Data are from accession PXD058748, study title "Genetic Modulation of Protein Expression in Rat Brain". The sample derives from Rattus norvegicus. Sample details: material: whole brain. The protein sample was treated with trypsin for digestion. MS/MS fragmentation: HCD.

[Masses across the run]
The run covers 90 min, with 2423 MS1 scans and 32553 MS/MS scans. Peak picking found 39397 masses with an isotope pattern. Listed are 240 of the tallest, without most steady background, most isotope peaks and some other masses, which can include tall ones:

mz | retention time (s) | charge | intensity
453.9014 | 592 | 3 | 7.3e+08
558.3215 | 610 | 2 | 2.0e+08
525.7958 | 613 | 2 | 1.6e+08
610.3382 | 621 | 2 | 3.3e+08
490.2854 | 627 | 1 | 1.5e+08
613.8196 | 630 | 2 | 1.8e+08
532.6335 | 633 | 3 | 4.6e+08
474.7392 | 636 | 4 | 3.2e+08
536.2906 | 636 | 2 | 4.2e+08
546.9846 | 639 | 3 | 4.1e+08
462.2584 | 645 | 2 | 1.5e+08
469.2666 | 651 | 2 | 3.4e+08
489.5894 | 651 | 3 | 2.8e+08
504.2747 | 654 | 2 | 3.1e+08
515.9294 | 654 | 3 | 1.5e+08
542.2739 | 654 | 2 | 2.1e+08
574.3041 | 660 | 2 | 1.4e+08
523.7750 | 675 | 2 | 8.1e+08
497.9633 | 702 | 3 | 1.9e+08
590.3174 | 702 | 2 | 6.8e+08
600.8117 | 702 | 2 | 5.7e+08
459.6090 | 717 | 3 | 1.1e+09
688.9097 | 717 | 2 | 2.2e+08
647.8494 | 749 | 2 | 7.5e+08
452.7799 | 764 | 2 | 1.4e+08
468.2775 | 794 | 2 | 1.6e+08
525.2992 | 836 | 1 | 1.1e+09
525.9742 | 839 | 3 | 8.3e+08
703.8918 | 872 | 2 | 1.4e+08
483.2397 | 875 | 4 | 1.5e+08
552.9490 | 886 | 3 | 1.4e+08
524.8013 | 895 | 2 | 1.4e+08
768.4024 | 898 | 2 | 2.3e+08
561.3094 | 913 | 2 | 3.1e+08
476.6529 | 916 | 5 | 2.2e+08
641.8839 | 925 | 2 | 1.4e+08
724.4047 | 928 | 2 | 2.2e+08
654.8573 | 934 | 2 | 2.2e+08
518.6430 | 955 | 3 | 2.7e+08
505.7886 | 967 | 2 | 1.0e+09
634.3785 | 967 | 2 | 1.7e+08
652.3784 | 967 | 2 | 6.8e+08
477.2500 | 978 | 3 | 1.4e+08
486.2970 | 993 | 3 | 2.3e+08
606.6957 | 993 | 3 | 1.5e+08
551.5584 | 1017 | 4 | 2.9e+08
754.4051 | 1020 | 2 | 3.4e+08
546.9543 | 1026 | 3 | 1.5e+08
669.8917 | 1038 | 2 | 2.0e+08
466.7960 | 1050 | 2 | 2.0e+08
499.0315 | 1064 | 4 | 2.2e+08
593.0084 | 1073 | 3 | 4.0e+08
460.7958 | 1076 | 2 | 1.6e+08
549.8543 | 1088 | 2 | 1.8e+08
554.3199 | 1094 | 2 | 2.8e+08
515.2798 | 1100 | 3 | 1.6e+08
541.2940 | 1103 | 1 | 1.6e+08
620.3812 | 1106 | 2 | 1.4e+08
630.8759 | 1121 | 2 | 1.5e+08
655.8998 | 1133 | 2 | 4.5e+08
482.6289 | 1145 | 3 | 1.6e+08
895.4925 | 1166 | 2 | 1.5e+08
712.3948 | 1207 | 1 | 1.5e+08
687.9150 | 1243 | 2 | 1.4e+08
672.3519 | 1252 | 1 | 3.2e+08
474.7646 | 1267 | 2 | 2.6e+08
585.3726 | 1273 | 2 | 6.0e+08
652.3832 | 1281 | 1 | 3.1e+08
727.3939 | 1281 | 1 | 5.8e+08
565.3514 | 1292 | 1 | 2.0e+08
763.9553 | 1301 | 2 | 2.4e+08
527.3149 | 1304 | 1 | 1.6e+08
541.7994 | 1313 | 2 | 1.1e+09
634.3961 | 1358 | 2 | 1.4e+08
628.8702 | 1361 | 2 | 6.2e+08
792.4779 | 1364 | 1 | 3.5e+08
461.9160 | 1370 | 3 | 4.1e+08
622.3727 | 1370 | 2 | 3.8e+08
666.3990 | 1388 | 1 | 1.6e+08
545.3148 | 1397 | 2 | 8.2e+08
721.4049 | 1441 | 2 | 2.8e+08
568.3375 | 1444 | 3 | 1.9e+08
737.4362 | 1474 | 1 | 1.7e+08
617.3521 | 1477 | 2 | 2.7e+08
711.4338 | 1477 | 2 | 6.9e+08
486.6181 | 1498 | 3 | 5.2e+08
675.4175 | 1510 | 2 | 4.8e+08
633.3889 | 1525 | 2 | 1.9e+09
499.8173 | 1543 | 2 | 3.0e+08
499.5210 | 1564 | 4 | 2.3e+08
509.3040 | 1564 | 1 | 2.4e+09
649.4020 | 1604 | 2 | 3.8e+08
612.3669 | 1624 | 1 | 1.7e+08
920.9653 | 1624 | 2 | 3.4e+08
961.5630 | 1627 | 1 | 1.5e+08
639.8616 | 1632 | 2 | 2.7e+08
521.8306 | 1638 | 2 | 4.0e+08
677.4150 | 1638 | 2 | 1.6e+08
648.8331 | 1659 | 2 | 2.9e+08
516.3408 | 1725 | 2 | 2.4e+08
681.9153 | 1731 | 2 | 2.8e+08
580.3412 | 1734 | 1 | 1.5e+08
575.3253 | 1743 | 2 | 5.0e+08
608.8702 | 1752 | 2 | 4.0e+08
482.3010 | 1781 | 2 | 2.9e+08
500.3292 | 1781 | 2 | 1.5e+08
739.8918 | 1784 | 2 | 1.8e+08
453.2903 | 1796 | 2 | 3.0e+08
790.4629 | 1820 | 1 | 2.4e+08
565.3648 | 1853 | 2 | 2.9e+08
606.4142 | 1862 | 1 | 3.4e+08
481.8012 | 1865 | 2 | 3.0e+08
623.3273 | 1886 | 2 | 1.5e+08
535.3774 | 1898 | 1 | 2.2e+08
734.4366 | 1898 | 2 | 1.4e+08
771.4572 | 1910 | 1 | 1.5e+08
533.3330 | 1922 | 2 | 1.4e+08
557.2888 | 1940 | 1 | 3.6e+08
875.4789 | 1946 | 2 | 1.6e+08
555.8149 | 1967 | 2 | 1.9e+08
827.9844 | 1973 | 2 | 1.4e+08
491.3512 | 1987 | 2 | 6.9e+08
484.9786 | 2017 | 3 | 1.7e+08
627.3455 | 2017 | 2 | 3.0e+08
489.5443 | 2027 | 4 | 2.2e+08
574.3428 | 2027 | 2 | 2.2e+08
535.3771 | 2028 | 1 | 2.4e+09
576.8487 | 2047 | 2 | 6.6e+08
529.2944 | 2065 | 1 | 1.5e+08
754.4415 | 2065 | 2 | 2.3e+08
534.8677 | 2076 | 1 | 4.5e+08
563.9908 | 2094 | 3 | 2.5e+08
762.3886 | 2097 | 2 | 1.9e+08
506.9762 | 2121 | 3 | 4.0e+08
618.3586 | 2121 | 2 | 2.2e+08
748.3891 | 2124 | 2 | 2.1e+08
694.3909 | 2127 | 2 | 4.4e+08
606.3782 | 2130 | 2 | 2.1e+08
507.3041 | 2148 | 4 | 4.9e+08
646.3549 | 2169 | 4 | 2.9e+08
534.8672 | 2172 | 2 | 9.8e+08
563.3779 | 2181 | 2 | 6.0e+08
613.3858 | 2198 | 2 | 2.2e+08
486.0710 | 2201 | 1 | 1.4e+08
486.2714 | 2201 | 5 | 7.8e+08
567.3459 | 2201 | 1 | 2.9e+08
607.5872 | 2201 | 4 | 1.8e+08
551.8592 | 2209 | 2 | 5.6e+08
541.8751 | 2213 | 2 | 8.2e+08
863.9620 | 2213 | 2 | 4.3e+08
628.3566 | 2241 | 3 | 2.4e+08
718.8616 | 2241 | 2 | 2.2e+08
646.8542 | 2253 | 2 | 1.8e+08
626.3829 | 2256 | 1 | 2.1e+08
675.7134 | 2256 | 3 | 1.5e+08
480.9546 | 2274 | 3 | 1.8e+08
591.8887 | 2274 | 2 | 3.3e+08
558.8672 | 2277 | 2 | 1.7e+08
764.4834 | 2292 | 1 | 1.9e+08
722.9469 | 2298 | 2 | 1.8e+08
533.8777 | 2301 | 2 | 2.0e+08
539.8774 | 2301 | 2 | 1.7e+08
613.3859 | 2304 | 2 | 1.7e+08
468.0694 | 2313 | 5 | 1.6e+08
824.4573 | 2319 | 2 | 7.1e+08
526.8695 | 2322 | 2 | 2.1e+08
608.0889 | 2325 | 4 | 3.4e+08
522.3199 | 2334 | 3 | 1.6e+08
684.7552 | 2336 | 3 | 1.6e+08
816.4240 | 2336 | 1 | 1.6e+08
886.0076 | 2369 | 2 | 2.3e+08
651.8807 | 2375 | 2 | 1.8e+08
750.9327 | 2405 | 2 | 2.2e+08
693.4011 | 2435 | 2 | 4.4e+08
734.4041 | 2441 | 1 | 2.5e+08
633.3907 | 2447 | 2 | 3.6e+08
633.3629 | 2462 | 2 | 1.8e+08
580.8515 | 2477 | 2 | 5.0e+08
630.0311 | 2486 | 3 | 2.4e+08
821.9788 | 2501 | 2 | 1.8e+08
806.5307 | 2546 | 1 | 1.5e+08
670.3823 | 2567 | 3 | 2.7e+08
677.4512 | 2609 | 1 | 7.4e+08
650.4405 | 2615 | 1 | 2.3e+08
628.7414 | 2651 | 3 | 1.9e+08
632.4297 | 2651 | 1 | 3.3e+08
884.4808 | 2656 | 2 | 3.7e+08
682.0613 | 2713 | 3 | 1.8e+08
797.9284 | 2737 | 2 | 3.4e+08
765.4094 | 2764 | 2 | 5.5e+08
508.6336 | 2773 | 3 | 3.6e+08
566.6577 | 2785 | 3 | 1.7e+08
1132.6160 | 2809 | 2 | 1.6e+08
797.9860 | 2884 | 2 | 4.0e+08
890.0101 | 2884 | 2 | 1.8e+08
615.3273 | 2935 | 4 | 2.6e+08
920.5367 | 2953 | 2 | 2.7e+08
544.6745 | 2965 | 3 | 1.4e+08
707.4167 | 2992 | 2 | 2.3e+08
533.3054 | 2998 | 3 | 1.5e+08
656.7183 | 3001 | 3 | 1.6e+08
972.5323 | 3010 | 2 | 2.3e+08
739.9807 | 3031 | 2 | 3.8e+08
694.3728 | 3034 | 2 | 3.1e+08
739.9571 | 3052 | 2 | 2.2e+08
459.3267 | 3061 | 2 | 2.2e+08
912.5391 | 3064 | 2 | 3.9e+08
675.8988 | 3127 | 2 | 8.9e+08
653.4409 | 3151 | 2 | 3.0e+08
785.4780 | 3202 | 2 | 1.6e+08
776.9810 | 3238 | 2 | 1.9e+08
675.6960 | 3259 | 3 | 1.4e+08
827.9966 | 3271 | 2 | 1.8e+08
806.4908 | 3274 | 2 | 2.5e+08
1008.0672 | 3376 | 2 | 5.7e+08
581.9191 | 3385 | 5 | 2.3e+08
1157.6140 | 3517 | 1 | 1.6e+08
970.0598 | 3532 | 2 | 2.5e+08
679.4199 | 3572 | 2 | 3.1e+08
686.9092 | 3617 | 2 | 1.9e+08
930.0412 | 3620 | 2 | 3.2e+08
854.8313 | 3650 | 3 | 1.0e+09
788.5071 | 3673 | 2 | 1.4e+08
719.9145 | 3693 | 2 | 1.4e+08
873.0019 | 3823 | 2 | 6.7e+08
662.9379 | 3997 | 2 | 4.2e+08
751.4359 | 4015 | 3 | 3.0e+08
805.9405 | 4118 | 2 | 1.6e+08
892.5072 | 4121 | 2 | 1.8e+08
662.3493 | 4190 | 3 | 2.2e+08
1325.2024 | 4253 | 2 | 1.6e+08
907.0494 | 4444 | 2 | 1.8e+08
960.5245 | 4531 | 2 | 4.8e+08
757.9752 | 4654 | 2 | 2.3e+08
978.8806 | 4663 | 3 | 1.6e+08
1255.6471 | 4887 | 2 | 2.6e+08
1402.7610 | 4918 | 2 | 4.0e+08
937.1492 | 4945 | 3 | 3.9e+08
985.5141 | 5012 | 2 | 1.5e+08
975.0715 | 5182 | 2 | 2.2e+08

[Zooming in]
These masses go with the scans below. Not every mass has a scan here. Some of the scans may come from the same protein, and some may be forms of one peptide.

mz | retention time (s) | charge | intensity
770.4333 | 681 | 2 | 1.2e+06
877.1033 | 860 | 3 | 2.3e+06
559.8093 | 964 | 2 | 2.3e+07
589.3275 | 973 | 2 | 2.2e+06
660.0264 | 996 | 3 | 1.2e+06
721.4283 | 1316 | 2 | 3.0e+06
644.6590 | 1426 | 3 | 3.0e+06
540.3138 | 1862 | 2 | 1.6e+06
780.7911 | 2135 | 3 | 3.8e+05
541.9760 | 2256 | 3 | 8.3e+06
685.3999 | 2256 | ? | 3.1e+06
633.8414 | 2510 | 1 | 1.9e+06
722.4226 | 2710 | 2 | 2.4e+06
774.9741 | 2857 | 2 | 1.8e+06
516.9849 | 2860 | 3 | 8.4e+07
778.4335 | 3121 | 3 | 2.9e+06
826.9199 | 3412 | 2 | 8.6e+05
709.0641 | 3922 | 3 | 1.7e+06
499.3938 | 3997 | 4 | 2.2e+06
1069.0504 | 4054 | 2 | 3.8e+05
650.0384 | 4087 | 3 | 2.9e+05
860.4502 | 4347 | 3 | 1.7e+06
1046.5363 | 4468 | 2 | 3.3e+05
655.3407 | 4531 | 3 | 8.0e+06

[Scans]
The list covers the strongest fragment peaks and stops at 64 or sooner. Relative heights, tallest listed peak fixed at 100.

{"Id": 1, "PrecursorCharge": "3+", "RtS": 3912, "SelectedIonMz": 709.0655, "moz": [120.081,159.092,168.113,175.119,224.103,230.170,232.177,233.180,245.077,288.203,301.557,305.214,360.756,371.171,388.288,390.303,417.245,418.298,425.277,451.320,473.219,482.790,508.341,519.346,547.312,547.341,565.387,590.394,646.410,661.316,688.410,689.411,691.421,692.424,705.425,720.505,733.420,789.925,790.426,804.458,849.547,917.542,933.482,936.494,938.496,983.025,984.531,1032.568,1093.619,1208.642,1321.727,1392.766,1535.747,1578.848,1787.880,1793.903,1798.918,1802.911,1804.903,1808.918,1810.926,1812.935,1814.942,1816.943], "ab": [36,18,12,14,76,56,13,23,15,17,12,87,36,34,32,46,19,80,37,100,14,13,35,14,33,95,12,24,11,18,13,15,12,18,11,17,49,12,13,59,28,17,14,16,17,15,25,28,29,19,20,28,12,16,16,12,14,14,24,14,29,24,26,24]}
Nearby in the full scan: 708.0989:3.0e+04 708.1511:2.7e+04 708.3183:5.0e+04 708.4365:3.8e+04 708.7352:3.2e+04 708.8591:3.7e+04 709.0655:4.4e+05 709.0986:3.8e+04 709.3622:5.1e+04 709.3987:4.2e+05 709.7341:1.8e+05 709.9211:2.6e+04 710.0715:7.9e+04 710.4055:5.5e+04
Annotation:
- y(1), 451.32
- b(2), 547.34
- cleaved tag, 305.21
- b(1), 418.30
- b(4), 804.46
- b(3), 733.42
- a(1), 390.30
- y(4)^2, 425.28
- y(3)^2, 360.76
- y(6)^2, 547.31
- y(6), 1093.62
- y(4), 849.55
- b(6), 1032.57
- y(9), 1392.77
- y(2)-NH3, 590.39
- y(8), 1321.73
- y(7), 1208.64
- immonium W, 159.09
- b(5), 917.54
- y(3), 720.51
- y(10), 1578.85
- DE internal, 245.08
- a(2), 519.35
- y(10)^2 M+1, 790.43
- y(5)^2, 482.79
- y(10)^2, 789.93
- a(3), 705.43
Candidate peptides:
  [TMTpro]-LEWAIDEDELRK[TMTpro] [very strong, 99%]
Protein: Pleckstrin and Sec7 domain containing 2 (Psd2, A0ABK0L6K1)

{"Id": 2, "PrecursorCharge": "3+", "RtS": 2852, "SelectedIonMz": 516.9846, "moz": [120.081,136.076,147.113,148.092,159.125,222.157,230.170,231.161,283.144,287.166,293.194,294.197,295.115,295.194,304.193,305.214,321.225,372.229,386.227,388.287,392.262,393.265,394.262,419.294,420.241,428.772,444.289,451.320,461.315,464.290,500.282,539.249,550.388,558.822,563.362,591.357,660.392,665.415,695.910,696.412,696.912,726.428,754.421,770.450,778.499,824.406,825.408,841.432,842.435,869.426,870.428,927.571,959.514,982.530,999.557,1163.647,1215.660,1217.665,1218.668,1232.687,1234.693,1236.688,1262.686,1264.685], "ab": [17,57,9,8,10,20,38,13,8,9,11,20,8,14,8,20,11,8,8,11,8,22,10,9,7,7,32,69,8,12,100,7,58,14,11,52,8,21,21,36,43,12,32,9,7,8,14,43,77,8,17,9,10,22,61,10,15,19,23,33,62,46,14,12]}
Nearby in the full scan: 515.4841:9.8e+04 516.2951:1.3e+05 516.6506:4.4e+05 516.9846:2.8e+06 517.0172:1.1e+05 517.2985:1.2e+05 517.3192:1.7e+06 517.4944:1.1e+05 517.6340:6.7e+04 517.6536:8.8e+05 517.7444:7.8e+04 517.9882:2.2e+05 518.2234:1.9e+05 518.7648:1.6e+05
Annotation:
- b(5)^2, 500.28
- y(1), 451.32
- b(5), 999.56
- y(2), 550.39
- immonium Y, 136.08
- b(2)-NH3, 591.36
- b(3)-NH3, 754.42
- b(5)-NH3, 982.53
- y(3), 665.42
- cleaved tag, 305.21
- immonium F, 120.08
- b(1)^2, 231.16
- b(1), 461.32
- b(3)^2, 386.23
- FYLD internal, 539.25
- y(4), 778.50
Candidate peptides:
  [TMTpro]-RFYLDVK[TMTpro] [very strong, 99%]
Protein: Transcriptional regulator protein Pur-beta (Purb, Q68A21)

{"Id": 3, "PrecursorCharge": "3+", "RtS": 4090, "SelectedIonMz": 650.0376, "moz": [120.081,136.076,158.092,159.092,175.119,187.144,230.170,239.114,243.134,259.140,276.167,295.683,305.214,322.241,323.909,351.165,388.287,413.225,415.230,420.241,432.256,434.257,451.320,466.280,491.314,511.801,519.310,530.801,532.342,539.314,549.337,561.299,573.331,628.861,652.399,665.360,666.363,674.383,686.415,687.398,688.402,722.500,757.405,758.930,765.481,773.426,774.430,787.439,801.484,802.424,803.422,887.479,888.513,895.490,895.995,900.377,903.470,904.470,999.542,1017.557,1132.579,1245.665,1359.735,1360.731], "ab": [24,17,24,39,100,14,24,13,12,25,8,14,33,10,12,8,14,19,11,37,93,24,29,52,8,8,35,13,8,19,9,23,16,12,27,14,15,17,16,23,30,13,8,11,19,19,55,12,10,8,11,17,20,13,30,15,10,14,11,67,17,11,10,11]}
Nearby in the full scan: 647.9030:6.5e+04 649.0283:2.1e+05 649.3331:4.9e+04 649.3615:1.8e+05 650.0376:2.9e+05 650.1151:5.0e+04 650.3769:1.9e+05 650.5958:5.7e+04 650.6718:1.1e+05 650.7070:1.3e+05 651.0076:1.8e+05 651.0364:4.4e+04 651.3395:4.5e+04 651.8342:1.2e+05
Annotation:
- y(1), 175.12
- y(4), 432.26
- y(9), 1017.56
- b(5)^2, 466.28
- cleaved tag, 305.21
- y(2)-NH3, 259.14
- y(1)-NH3, 158.09
- b(1), 434.26
- y(5), 561.30
- y(8), 888.51
- y(10), 1132.58
- y(6), 674.38
- b(2)-NH3, 573.33
- b(3)-NH3, 686.42
- b(2)^2, 295.68
- b(6)^2, 530.80
- b(11)^2, 787.44
- b(8)-H2O^2, 628.86
- EL internal, 243.13
- y(9)-H2O, 999.54
- b(10)^2, 758.93
- y(4)-NH3, 415.23
- y(11), 1245.67
- y(2), 276.17
Candidate peptides:
  [TMTpro]-ERLLDELTLEGVTR [very strong, 99%]
Protein: NAD-dependent protein deacetylase sirtuin-2 (Sirt2, Q5RJQ4)
Probably mixed in: [TMTpro]-DVPAIEITHTFLER, 3+, precursor 649.03. Ions: b(2) 519.31, y(5) 665.36, b(4) 687.40, y(6) 802.42, y(7) 903.47

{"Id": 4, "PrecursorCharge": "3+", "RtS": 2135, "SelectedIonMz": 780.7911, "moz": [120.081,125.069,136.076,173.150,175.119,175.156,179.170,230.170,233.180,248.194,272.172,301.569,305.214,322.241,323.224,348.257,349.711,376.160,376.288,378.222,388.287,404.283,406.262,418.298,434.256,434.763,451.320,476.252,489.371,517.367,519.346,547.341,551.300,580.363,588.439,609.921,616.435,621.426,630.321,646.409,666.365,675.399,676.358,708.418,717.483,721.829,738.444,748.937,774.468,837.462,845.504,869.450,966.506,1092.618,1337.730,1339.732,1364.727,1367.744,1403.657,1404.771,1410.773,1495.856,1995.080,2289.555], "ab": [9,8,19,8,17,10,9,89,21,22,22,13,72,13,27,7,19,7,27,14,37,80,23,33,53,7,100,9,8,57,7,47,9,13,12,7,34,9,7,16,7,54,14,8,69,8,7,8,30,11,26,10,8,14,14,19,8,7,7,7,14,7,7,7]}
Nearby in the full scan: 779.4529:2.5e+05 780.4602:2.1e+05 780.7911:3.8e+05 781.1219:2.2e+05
Annotation:
- y(1), 451.32
- cleaved tag, 305.21
- b(3), 675.40
- b(1), 434.26
- b(2), 547.34
- b(4), 774.47
- b(5), 845.50
- a(1), 406.26
- y(2), 580.36
- y(4), 837.46
- y(5), 966.51
- y(3), 708.42
- y(7), 1495.86
- a(2), 519.35
Candidate peptides:
  [TMTpro]-ELQVAPK[TMTpro]EEQEK[TMTpro] [very strong, 99%]
Protein: Synaptotagmin-5 (Syt5, P47861)

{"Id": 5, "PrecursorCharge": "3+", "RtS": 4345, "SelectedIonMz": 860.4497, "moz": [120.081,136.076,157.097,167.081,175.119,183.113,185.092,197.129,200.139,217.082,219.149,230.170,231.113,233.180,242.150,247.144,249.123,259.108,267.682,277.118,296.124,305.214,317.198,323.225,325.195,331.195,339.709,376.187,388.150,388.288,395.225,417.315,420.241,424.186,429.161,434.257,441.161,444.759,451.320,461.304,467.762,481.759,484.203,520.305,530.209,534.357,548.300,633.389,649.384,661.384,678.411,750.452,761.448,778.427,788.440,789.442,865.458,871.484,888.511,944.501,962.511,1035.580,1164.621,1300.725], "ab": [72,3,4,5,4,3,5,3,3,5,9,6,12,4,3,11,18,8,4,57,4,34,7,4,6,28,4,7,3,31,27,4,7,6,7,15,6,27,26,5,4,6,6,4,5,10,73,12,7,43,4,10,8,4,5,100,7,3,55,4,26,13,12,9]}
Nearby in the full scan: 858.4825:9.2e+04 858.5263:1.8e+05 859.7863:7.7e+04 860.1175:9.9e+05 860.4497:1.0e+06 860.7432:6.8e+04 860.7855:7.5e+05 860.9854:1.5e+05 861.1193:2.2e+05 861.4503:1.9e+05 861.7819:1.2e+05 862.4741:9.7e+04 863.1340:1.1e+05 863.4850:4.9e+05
Annotation:
- b(4), 789.44
- b(2), 548.30
- immonium F, 120.08
- FE internal, 277.12
- b(5), 888.51
- b(3), 661.38
- cleaved tag, 305.21
- y(6)-CH4SO, 962.51
- y(1), 451.32
- FE-CO internal, 249.12
- b(1), 434.26
- b(6), 1035.58
- a(3), 633.39
- b(7), 1164.62
- VF internal, 247.14
- y(2)-CH4SO, 534.36
- VF-CO internal, 219.15
- FE-H2O internal, 259.11
- a(4), 761.45
- y(3)-CH4SO, 649.38
- PSED internal, 429.16
- VFE internal, 376.19
- y(5)-CH4SO, 865.46
- FEF internal, 424.19
- PS internal, 185.09
- SE internal, 217.08
- PS-H2O internal, 167.08
- PS-CO internal, 157.10
- y(4)-CH4SO, 778.43
- a(2), 520.31
- b(5)-NH3, 871.48
- IQ internal, 242.15
Candidate peptides:
  [TMTpro]-ENIQVFEFELPSEDM[Oxidation]K[TMTpro] [weak, 50%]
  [TMTpro]-ENLQVFEFQLSPEDM[Oxidation]K[TMTpro] selected as M+1 [weak, 40%]
Protein: Similar to aldo-keto reductase family 1, member C12 (Predicted) (Akr1c19, A6JLP3), if the peptide is right

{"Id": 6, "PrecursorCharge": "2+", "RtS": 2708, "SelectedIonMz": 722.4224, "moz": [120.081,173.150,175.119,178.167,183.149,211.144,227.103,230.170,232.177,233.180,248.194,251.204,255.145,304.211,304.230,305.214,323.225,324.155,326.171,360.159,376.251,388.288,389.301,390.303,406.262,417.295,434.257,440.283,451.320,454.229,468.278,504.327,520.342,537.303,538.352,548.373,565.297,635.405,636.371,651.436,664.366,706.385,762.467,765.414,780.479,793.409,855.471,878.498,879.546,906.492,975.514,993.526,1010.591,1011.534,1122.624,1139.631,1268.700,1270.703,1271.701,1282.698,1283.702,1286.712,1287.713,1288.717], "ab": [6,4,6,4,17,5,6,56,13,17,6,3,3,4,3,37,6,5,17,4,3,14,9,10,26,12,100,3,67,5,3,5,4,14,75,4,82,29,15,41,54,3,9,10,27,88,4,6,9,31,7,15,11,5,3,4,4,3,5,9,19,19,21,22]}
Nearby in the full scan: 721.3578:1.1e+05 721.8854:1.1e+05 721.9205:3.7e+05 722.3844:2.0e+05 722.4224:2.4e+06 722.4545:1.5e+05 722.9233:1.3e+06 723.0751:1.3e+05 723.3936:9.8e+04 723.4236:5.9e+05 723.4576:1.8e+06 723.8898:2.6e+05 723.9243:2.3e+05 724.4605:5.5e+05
Annotation:
- b(1), 434.26
- b(4), 793.41
- b(2), 565.30
- y(2), 538.35
- y(1), 451.32
- b(3), 664.37
- y(3), 651.44
- cleaved tag, 305.21
- b(5), 906.49
- y(4), 780.48
- a(1), 406.26
- a(3), 636.37
- b(6), 993.53
- a(2), 537.30
- y(6), 1010.59
- a(4), 765.41
- y(5), 879.55
- y(4)-H2O, 762.47
- b(6)-H2O, 975.51
- a(5), 878.50
- MVE internal, 360.16
- y(2)-H2O, 520.34
Candidate peptides:
  [TMTpro]-EMVELSK[TMTpro] [very strong, 99%]
Protein: Vacuolar protein-sorting-associated protein 36 (Vps36, P0C0A2)

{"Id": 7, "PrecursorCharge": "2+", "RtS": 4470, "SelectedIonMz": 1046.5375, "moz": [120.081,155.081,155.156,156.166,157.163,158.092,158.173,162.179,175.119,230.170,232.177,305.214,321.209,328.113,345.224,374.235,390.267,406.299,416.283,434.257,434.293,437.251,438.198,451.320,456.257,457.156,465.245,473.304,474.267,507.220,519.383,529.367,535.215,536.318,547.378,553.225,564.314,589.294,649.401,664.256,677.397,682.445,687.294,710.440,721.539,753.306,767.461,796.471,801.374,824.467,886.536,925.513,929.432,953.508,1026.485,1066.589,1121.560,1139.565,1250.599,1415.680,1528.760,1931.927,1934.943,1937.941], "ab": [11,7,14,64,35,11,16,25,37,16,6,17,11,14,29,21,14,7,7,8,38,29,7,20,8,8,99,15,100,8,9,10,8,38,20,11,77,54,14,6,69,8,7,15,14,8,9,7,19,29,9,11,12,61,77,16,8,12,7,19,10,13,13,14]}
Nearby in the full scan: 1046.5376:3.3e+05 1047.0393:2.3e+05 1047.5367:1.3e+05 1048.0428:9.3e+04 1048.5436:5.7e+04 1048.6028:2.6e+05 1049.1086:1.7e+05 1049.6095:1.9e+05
Annotation:
- y(4), 474.27
- b(1), 465.25
- y(10), 1026.49
- b(2), 564.31
- b(3), 677.40
- b(5), 953.51
- y(5), 589.29
- a(2), 536.32
- y(1), 175.12
- b(4), 824.47
- a(1), 437.25
- y(3), 345.22
- y(7), 801.37
- y(13), 1415.68
- cleaved tag, 305.21
- b(6), 1066.59
- a(3), 649.40
- PDD internal, 328.11
- y(9), 929.43
- y(11), 1139.57
- immonium F, 120.08
- y(1)-NH3, 158.09
- PGAPDD internal, 553.23
- a(5), 925.51
- y(14), 1528.76
- y(4)-H2O, 456.26
- y(11)-H2O, 1121.56
- PDDE internal, 457.16
- PGAPD internal, 438.20
- PG internal, 155.08
- y(6)-NH3, 687.29
- a(4), 796.47
- y(12)-H2O, 1250.60
Candidate peptides:
  [TMTpro]-C[Carbamidomethyl]VIFEIPGAPDDEAVR [very strong, 99%]
Protein: Splicing factor 45 (Rbm17, Q6AY02)

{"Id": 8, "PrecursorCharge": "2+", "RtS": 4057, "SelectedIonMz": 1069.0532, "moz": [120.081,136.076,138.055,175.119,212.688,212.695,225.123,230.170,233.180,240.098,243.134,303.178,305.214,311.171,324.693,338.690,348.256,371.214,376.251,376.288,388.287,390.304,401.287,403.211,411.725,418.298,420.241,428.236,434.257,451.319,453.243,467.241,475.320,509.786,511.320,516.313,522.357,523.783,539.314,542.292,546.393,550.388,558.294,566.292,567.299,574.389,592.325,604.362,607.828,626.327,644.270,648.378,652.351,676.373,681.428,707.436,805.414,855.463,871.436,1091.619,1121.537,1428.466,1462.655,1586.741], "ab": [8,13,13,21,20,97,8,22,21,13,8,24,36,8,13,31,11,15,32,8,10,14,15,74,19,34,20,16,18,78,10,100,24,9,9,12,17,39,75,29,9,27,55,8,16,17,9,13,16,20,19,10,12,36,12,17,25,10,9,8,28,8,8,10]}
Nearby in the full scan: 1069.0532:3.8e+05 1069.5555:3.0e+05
Annotation:
- cleaved tag, 305.21
- b(1), 418.30
- y(9), 1121.54
- b(2), 475.32
- y(2), 303.18
- y(1), 175.12
- y(5), 626.33
- b(3), 574.39
- a(1), 390.30
- a(3), 546.39
- y(12), 1462.66
- immonium F, 120.08
Candidate peptides:
  [TMTpro]-LGVTPEDFSNFPPEQR [strong, 90%]
Protein: Formin-binding protein 1 (Fnbp1, Q8R511)

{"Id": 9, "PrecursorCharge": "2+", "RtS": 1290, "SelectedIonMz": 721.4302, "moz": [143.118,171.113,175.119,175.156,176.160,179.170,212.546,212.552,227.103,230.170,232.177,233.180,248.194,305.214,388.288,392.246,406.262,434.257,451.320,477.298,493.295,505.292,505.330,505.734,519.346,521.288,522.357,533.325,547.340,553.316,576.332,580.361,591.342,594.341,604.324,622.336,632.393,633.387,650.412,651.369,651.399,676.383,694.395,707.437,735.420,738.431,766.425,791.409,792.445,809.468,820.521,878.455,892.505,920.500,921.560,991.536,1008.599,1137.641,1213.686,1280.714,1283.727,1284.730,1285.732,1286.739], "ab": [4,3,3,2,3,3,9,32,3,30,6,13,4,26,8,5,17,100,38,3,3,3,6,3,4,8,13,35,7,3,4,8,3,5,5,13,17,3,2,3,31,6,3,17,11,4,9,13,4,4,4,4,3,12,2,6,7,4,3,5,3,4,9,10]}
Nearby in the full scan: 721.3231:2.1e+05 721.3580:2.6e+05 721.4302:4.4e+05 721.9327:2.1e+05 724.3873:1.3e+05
Annotation:
- b(1), 434.26
- y(1), 451.32
- cleaved tag, 305.21
- a(1), 406.26
- y(4), 707.44
- y(2), 522.36
- b(3), 622.34
- b(6), 920.50
- b(4), 735.42
- b(2), 521.29
- y(7), 1008.60
- y(2)-NH3, 505.33
- b(7), 991.54
- a(3), 594.34
- b(3)-H2O, 604.32
- LG-CO internal, 143.12
- y(5), 820.52
- b(5), 792.45
- y(3)-NH3, 633.39
- LG internal, 171.11
- a(2), 493.30
- a(6), 892.51
- y(3), 650.41
- y(6), 921.56
Candidate peptides:
  [TMTpro]-ESTLGQAK[TMTpro] [very strong, 99%]
Protein: Protein deacetylase HDAC6 (Hdac6, A0A8I6GM68)

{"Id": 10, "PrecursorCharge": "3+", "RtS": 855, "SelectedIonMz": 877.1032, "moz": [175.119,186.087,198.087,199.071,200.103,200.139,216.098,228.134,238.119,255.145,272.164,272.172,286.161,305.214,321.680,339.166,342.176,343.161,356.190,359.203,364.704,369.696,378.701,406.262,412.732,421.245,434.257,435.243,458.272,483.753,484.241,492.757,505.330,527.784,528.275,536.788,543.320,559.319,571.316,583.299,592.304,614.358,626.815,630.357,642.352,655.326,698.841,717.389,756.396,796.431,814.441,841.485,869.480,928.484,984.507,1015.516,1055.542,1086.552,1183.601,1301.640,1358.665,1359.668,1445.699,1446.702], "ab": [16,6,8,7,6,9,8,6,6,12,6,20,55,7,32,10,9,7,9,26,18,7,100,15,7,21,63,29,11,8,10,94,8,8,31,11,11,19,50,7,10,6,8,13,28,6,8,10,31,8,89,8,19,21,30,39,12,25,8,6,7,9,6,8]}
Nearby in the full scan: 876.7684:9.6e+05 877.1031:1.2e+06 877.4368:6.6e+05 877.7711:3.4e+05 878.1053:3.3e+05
Annotation:
- b(4)^2, 378.70
- b(6)^2, 492.76
- y(8), 814.44
- b(1), 434.26
- b(2)^2, 286.16
- b(2), 571.32
- y(10), 1015.52
- b(3)^2, 321.68
- b(7)^2, 528.28
- b(4), 756.40
- b(6), 984.51
- b(5)^2, 435.24
- b(3), 642.35
- y(3), 359.20
- y(11), 1086.55
- y(9), 928.48
- y(2), 272.17
- b(5), 869.48
- y(5), 559.32
- y(1), 175.12
- a(1), 406.26
- y(6), 630.36
- b(7), 1055.54
- y(2)-NH3, 255.15
- a(2), 543.32
- y(4), 458.27
- y(7), 717.39
- b(8)^2, 592.30
- b(6)-NH3^2, 484.24
- NI-CO internal, 200.14
- y(14) M+1, 1359.67
- y(3)-NH3, 342.18
- y(15) M+1, 1446.70
- QS-H2O internal, 198.09
- QS internal, 216.10
- y(8)-H2O, 796.43
- b(8), 1183.60
- b(9)-H2O^2, 626.82
- b(11)-H2O^2, 698.84
- b(6)-H2O^2, 483.75
- a(5), 841.49
- b(4)-H2O^2, 369.70
- y(14), 1358.67
- cleaved tag, 305.21
- NID internal, 343.16
- b(8)-H2O^2, 583.30
- y(13), 1301.64
- AN internal, 186.09
- NI internal, 228.13
- y(15), 1445.70
- a(3), 614.36
- AQ internal, 200.10
- b(10)-H2O^2, 655.33
Candidate peptides:
  [TMTpro]-EHANIDAQSGSQASNPSATVSPR selected as M+1 [strong, 90%]
Protein: NAD-dependent protein deacetylase sirtuin-2 (Sirt2, Q5RJQ4)

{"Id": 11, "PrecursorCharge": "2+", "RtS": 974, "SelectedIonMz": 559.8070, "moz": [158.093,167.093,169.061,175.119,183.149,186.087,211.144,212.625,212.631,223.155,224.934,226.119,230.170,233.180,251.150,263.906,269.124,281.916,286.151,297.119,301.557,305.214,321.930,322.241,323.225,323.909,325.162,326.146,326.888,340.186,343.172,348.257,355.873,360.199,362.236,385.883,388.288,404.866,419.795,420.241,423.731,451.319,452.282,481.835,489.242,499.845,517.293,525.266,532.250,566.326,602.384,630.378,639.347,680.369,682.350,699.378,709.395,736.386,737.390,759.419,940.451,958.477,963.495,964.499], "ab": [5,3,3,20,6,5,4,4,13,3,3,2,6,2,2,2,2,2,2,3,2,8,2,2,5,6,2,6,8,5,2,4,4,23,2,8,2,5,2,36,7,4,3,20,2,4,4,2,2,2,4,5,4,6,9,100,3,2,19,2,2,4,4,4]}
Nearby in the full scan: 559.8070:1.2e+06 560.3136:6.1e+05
Annotation:
- y(6), 699.38
- b(1), 420.24
- y(3), 360.20
- y(1), 175.12
- y(6)-NH3, 682.35
- cleaved tag, 305.21
- PL-CO internal, 183.15
- y(1)-NH3, 158.09
- GQ internal, 186.09
- PLE internal, 340.19
- b(3), 630.38
- PL internal, 211.14
- b(2), 517.29
- a(3), 602.38
- y(3)-NH3, 343.17
- y(4), 489.24
- b(4), 759.42
- PLEGQ internal, 525.27
- y(2)-NH3, 286.15
Candidate peptides:
  [TMTpro]-DPLEGQR [weak, 45%]
  [TMTpro]-DPIEGQR [weak, 45%]
  something else [very weak, 10%]
Protein: AH receptor-interacting protein (Aip, Q5FWY5)

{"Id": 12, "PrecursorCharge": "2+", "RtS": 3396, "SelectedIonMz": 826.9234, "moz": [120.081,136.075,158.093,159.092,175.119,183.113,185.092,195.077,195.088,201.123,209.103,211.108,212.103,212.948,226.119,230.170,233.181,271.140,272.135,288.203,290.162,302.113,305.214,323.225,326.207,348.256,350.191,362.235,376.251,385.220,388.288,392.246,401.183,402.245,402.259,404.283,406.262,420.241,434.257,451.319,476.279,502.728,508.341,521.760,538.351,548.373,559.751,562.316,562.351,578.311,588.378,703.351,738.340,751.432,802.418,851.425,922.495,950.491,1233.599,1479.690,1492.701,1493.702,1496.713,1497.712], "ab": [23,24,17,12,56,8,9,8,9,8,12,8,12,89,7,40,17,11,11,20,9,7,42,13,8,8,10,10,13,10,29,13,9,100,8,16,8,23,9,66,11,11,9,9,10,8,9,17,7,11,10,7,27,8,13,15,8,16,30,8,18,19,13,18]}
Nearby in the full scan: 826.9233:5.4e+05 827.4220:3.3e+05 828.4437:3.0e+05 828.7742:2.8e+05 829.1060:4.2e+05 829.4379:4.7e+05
Annotation:
- y(3), 402.25
- y(1), 175.12
- cleaved tag, 305.21
- y(10), 1233.60
- b(4), 738.34
- b(1), 420.24
- y(1)-NH3, 158.09
- b(6), 950.49
- b(5), 851.43
- a(1), 392.25
- y(6), 802.42
- immonium W, 159.09
- y(2)-NH3, 272.14
- b(3), 578.31
- y(3)-NH3, 385.22
- VWD internal, 401.18
- a(6), 922.50
- y(5), 703.35
Candidate peptides:
  [TMTpro]-DGTC[Carbamidomethyl]IVWDLNR [very strong, 99%]
Protein: Lysosomal-trafficking regulator (Lyst, A0A8I6B436)

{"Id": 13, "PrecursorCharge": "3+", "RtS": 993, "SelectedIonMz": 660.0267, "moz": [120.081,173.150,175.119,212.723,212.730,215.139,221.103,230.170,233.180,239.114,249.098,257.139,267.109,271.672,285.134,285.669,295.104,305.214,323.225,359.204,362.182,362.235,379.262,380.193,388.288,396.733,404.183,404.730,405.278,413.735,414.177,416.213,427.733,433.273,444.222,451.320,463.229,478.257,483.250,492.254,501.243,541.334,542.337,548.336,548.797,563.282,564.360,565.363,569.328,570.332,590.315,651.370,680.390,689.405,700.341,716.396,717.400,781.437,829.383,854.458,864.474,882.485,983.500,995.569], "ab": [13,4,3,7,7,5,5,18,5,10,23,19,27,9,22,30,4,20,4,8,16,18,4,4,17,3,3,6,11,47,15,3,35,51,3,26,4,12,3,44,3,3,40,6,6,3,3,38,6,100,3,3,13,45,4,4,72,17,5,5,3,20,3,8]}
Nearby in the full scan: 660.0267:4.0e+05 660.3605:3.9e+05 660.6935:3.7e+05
Annotation:
- b(3), 570.33
- b(4), 717.40
- b(2), 433.27
- a(4), 689.41
- b(6)^2, 492.25
- a(3), 542.34
- y(2), 565.36
- b(5)^2, 427.73
- b(3)^2, 285.67
- HE internal, 267.11
- y(1), 451.32
- HE-H2O internal, 249.10
- HF internal, 285.13
- y(5), 882.49
- cleaved tag, 305.21
- HF-CO internal, 257.14
- b(1), 362.24
- y(4), 781.44
- HEI-H2O internal, 362.18
- FHE internal, 414.18
- immonium F, 120.08
- y(3), 680.39
- a(2), 405.28
- HE-CO internal, 239.11
- y(6), 995.57
- b(4)^2, 359.20
- b(7)^2, 548.80
- y(2)-NH3, 548.34
- IT internal, 215.14
- b(5), 854.46
- HEI internal, 380.19
- b(8)-H2O^2, 590.32
- y(5)-H2O, 864.47
- b(6), 983.50
- b(6)-H2O^2, 483.25
Candidate peptides:
  [TMTpro]-GAHFHEITTDNK[TMTpro] [very strong, 99%]
Protein: Glycine receptor subunit alpha-1 (Glra1, P07727)

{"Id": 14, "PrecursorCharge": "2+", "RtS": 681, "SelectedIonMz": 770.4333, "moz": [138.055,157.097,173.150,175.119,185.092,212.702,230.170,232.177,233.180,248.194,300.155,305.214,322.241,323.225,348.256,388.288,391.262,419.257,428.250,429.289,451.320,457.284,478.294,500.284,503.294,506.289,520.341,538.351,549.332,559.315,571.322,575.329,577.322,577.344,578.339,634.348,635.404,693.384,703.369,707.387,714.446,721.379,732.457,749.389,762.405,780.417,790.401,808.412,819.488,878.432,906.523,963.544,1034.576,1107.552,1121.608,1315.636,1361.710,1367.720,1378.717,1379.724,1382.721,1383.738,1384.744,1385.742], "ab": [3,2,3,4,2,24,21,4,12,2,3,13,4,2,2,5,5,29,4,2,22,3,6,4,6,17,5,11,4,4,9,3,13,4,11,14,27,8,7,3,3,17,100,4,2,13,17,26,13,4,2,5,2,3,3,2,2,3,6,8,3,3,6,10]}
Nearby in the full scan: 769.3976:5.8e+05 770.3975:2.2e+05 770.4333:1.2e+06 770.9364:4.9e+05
Annotation:
- y(4), 732.46
- b(1), 419.26
- y(3), 635.40
- b(6), 808.41
- y(1), 451.32
- b(5), 721.38
- b(2), 506.29
- b(6)-H2O, 790.40
- b(4), 634.35
- a(6), 780.42
- y(5), 819.49
- cleaved tag, 305.21
- b(3), 577.32
- y(2), 538.35
- a(5), 693.38
- b(5)-H2O, 703.37
- a(2), 478.29
- y(7), 963.54
- a(1), 391.26
- y(2)-H2O, 520.34
- a(3), 549.33
- b(3)-H2O, 559.32
- y(9), 1121.61
- y(4)-H2O, 714.45
- y(8), 1034.58
- SP internal, 185.09
- y(6), 906.52
- SP-CO internal, 157.10
Candidate peptides:
  [TMTpro]-NSAGSSPPSK[TMTpro] [very strong, 99%]
Protein: Leukemia inhibitory factor receptor (Lifr, O70535)

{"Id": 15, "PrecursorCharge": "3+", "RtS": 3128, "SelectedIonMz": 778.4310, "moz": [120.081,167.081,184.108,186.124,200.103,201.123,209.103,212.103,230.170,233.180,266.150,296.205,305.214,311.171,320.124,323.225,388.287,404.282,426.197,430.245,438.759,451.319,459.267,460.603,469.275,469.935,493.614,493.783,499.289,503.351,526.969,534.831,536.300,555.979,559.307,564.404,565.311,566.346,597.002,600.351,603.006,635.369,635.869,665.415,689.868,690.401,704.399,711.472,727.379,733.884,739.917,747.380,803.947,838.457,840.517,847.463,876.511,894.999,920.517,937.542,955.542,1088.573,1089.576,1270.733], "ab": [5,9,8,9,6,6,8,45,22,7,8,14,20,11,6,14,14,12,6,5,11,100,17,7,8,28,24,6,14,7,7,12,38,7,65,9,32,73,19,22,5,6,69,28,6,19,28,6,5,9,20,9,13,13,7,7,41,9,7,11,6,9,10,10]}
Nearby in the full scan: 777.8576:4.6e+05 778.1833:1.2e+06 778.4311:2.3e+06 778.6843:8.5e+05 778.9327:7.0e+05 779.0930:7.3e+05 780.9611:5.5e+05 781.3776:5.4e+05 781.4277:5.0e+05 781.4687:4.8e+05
Annotation:
- y(1), 451.32
- cleaved tag, 305.21
- b(1), 404.28
- b(5), 937.54
- y(2), 564.40
- b(10)^2, 747.38
- b(5)^2, 469.28
- b(5)-NH3, 920.52
- b(2), 503.35
- y(4), 840.52
- y(3), 711.47
- b(9)^2, 689.87
- y(5), 955.54
- immonium F, 120.08
Candidate peptides:
  [TMTpro]-VVYRDPTQDDEFLK[TMTpro] [strong, 90%]
Protein: PNMA family member 8A (Pnma8a, A0ABK0LV36)

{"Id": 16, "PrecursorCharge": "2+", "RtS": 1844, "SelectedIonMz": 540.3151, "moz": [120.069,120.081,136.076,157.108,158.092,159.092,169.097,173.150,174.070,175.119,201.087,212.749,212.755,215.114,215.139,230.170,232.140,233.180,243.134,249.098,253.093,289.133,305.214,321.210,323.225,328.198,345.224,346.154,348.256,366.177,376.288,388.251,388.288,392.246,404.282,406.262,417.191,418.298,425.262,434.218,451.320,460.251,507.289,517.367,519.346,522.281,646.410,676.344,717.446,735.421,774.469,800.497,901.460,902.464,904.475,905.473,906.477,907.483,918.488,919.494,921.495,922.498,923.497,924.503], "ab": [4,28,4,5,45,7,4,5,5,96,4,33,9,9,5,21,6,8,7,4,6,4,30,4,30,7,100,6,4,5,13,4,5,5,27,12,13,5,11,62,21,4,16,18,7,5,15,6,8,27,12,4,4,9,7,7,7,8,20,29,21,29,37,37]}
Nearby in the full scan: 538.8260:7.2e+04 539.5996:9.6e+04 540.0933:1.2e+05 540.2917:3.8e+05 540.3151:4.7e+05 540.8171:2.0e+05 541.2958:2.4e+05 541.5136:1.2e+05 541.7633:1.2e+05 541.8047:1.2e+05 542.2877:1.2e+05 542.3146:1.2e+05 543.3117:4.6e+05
Annotation:
- y(1), 175.12
- y(4), 434.22
- y(1)-NH3, 158.09
- cleaved tag, 305.21
- b(1), 404.28
- b(2), 517.37
- b(3), 646.41
- a(1), 376.29
- y(4)-NH3, 417.19
- b(5), 774.47
- b(4), 717.45
- y(3)-NH3, 346.15
- y(6), 676.34
- y(1)-H2O, 157.11
- y(2)-NH3, 289.13
Candidate peptides:
  [TMTpro]-VLEAGMR [very strong, 98%]
Protein: Protein deacetylase HDAC6 (Hdac6, A0A8I6GM68)

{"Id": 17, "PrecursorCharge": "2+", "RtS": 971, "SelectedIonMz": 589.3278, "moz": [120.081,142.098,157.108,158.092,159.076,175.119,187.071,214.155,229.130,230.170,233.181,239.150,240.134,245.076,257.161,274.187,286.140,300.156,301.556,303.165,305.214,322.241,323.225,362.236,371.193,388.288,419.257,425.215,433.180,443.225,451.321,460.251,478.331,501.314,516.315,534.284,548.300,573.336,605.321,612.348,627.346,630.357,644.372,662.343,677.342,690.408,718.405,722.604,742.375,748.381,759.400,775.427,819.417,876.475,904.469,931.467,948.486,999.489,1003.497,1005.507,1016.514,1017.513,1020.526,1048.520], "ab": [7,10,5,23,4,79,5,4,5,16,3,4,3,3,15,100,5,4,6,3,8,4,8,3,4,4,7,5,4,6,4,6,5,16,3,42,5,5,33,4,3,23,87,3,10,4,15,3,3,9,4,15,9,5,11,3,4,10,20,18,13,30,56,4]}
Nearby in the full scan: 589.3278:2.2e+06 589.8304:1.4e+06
Annotation:
- y(2), 274.19
- y(6), 644.37
- y(1), 175.12
- b(2), 534.28
- b(3), 605.32
- y(1)-NH3, 158.09
- y(2)-NH3, 257.16
- b(5), 775.43
- b(4), 718.41
- b(6), 904.47
- cleaved tag, 305.21
- b(1), 419.26
- y(4)-NH3, 443.23
- y(4), 460.25
- DA internal, 187.07
- a(6), 876.48
- y(1)-H2O, 157.11
- GEV internal, 286.14
- y(5), 573.34
- DA-CO internal, 159.08
- DAI internal, 300.16
- y(7), 759.40
- AIGE internal, 371.19
- a(4), 690.41
- y(6)-NH3, 627.35
- y(7)-NH3, 742.38
Candidate peptides:
  [TMTpro]-NDAIGEVR [very strong, 99%]
Protein: Synaptotagmin-5 (Syt5, P47861)

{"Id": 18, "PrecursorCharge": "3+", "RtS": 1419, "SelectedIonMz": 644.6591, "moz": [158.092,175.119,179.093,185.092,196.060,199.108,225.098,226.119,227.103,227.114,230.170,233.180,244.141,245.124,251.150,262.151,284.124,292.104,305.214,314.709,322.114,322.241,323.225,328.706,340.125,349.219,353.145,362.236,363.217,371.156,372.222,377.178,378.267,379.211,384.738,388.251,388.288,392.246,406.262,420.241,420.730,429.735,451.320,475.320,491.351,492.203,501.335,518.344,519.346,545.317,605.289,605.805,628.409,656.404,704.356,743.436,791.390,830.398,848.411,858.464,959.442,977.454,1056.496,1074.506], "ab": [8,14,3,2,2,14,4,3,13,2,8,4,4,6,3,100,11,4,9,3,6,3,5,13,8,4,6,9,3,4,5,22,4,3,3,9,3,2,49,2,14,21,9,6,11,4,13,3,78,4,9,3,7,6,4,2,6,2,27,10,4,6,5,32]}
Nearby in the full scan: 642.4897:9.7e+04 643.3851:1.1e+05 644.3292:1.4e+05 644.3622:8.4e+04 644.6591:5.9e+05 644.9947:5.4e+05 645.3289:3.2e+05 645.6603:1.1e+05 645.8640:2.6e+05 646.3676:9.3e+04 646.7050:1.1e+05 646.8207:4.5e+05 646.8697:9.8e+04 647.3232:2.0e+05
Annotation:
- y(2), 262.15
- b(2), 519.35
- b(1), 406.26
- y(10), 1074.51
- y(8), 848.41
- y(3), 377.18
- b(5)^2, 429.74
- b(5)-H2O^2, 420.73
- y(1), 175.12
- PE-CO internal, 199.11
- b(2)-H2O, 501.34
- PE internal, 227.10
- b(3)^2, 328.71
- a(2), 491.35
- PEG internal, 284.12
- b(5), 858.46
- y(5), 605.29
- cleaved tag, 305.21
- HSD internal, 340.13
- y(1)-NH3, 158.09
- a(3), 628.41
- y(2)-NH3, 245.12
- b(3), 656.40
- y(7), 791.39
- HSD-H2O internal, 322.11
- y(9), 977.45
- y(10)-H2O, 1056.50
- b(4)^2, 372.22
- y(4), 492.20
- HS internal, 225.10
- a(1), 378.27
- PEGS internal, 371.16
- y(9)-H2O, 959.44
- y(2)-H2O, 244.14
- y(6), 704.36
- LH internal, 251.15
- b(9)-H2O^2, 605.81
- b(4)-H2O^2, 363.22
- y(8)-H2O, 830.40
- b(4), 743.44
Candidate peptides:
  [TMTpro]-TLHSDPEGSVIDDSR [very strong, 99%]
Protein: AH receptor-interacting protein (Aip, Q5FWY5)

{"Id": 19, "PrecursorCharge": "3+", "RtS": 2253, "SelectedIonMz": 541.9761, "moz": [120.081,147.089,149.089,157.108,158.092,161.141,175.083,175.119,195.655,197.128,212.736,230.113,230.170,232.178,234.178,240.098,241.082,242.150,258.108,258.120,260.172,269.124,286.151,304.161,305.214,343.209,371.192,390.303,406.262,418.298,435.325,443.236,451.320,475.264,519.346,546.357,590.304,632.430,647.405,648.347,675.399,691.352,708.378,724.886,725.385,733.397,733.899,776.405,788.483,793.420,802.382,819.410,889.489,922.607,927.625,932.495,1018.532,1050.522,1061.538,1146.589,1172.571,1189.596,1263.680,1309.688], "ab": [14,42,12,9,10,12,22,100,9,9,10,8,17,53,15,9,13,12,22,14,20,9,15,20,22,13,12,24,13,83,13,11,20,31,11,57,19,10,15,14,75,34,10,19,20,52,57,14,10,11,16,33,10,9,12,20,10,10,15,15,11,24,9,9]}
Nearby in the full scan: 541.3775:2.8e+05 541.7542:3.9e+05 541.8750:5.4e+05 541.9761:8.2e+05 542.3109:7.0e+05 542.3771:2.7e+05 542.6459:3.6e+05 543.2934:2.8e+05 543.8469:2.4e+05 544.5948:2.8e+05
Annotation:
- y(1), 175.12
- b(1), 418.30
- b(3), 675.40
- b(2), 546.36
- y(5)-NH3, 691.35
- y(6)-NH3, 819.41
- y(7)^2, 475.26
- y(9)-NH3, 1189.60
- a(1), 390.30
- cleaved tag, 305.21
- QE internal, 258.11
- y(7)-NH3, 932.50
- y(2), 304.16
- y(4)-NH3, 590.30
- y(8)-NH3, 1061.54
- y(2)-H2O, 286.15
- a(3), 647.41
- immonium F, 120.08
- QEI internal, 371.19
- IQ internal, 242.15
- y(3)-NH3, 443.24
- y(1)-NH3, 158.09
- y(5), 708.38
- b(4), 788.48
- QE-H2O internal, 240.10
- y(1)-H2O, 157.11
- QT internal, 230.11
Candidate peptides:
  [TMTpro]-IQEIQTFRER [very strong, 99%]
Protein: Adenylyl cyclase-associated protein 2 (Cap2, P52481)

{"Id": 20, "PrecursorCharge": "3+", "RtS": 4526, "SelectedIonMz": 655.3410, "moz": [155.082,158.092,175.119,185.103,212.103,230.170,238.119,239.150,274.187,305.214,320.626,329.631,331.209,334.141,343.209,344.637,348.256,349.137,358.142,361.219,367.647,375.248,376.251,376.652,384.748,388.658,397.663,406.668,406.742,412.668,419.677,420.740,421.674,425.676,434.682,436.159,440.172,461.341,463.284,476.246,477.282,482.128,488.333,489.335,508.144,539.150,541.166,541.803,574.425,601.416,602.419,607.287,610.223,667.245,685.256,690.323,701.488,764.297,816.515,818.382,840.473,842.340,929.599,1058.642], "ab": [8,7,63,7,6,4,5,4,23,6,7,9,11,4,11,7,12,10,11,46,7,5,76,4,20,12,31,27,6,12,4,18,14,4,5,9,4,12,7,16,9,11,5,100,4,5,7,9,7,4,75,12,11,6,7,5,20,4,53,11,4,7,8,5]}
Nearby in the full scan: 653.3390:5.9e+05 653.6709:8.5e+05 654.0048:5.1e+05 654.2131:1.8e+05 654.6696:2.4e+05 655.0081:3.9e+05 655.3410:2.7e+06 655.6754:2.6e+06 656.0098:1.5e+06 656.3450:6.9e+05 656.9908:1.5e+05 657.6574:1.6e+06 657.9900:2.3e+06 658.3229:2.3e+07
Annotation:
- b(1), 376.25
- y(1), 175.12
- y(3), 361.22
- y(2), 274.19
- y(4), 476.25
- y(9)^2, 607.29
- a(1), 348.26
- y(3)-H2O, 343.21
- y(1)-NH3, 158.09
- cleaved tag, 305.21
Candidate peptides:
  [TMTpro]-AFEVWHEREDSVR [weak, 50%]
  something else [weak, 50%]
Protein: Obscurin, cytoskeletal calmodulin and titin-interacting RhoGEF (Obscn, A0A0G2JUP3), if the peptide is right

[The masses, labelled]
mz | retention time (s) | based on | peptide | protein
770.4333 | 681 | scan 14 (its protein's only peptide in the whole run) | [TMTpro]-NSAGSSPPSK[TMTpro] | Lifr (rests on one peptide)
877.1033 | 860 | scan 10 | [TMTpro]-EHANIDAQSGSQASNPSATVSPR selected as M+1 | Sirt2
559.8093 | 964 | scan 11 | [TMTpro]-DPLEGQR (I or L uncertain) | Aip
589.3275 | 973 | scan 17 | [TMTpro]-NDAIGEVR | Syt5
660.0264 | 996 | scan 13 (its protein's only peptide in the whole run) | [TMTpro]-GAHFHEITTDNK[TMTpro] | Glra1 (rests on one peptide)
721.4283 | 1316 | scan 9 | [TMTpro]-ESTLGQAK[TMTpro] | Hdac6
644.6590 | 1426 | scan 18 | [TMTpro]-TLHSDPEGSVIDDSR | Aip
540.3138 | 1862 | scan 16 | [TMTpro]-VLEAGMR | Hdac6
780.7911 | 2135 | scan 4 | [TMTpro]-ELQVAPK[TMTpro]EEQEK[TMTpro] | Syt5
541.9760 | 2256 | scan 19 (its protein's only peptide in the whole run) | [TMTpro]-IQEIQTFRER | Cap2 (rests on one peptide)
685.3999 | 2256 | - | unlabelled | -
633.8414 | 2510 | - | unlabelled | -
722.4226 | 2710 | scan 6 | [TMTpro]-EMVELSK[TMTpro] | Vps36
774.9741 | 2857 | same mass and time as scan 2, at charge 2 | [TMTpro]-RFYLDVK[TMTpro] | Purb
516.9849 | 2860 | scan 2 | [TMTpro]-RFYLDVK[TMTpro] | Purb
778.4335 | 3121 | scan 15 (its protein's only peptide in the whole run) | [TMTpro]-VVYRDPTQDDEFLK[TMTpro] | Pnma8a (rests on one peptide)
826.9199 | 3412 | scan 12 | [TMTpro]-DGTC[Carbamidomethyl]IVWDLNR | Lyst
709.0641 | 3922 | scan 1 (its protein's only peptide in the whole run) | [TMTpro]-LEWAIDEDELRK[TMTpro] | Psd2 (rests on one peptide)
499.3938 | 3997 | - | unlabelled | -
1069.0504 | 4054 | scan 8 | [TMTpro]-LGVTPEDFSNFPPEQR | Fnbp1
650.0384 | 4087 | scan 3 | [TMTpro]-ERLLDELTLEGVTR | Sirt2
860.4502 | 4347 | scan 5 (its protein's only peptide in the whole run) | [TMTpro]-ENIQVFEFELPSEDM[Oxidation]K[TMTpro] (only a guess) | Akr1c19, if the peptide is right (rests on one peptide)
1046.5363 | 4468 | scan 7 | [TMTpro]-C[Carbamidomethyl]VIFEIPGAPDDEAVR | Rbm17
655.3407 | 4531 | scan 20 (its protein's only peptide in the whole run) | [TMTpro]-AFEVWHEREDSVR (only a guess) | Obscn, if the peptide is right (rests on one peptide)

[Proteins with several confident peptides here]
- Scans 3 and 10: 2 peptides of NAD-dependent protein deacetylase sirtuin-2 (Sirt2, Q5RJQ4). These scans cover residues 19-32 and 310-332 of its 350 residues.
- Scans 4 and 17: 2 peptides of Synaptotagmin-5 (Syt5, P47861). These scans cover residues 204-211 and 228-239 of its 386 residues.
- Scans 9 and 16: 2 peptides of Protein deacetylase HDAC6 (Hdac6, A0A8I6GM68). These scans cover residues 904-910 and 920-927 of its 1183 residues.
- Scans 11 and 18: 2 peptides of AH receptor-interacting protein (Aip, Q5FWY5). These scans cover residues 40-54 and 113-119 of its 330 residues.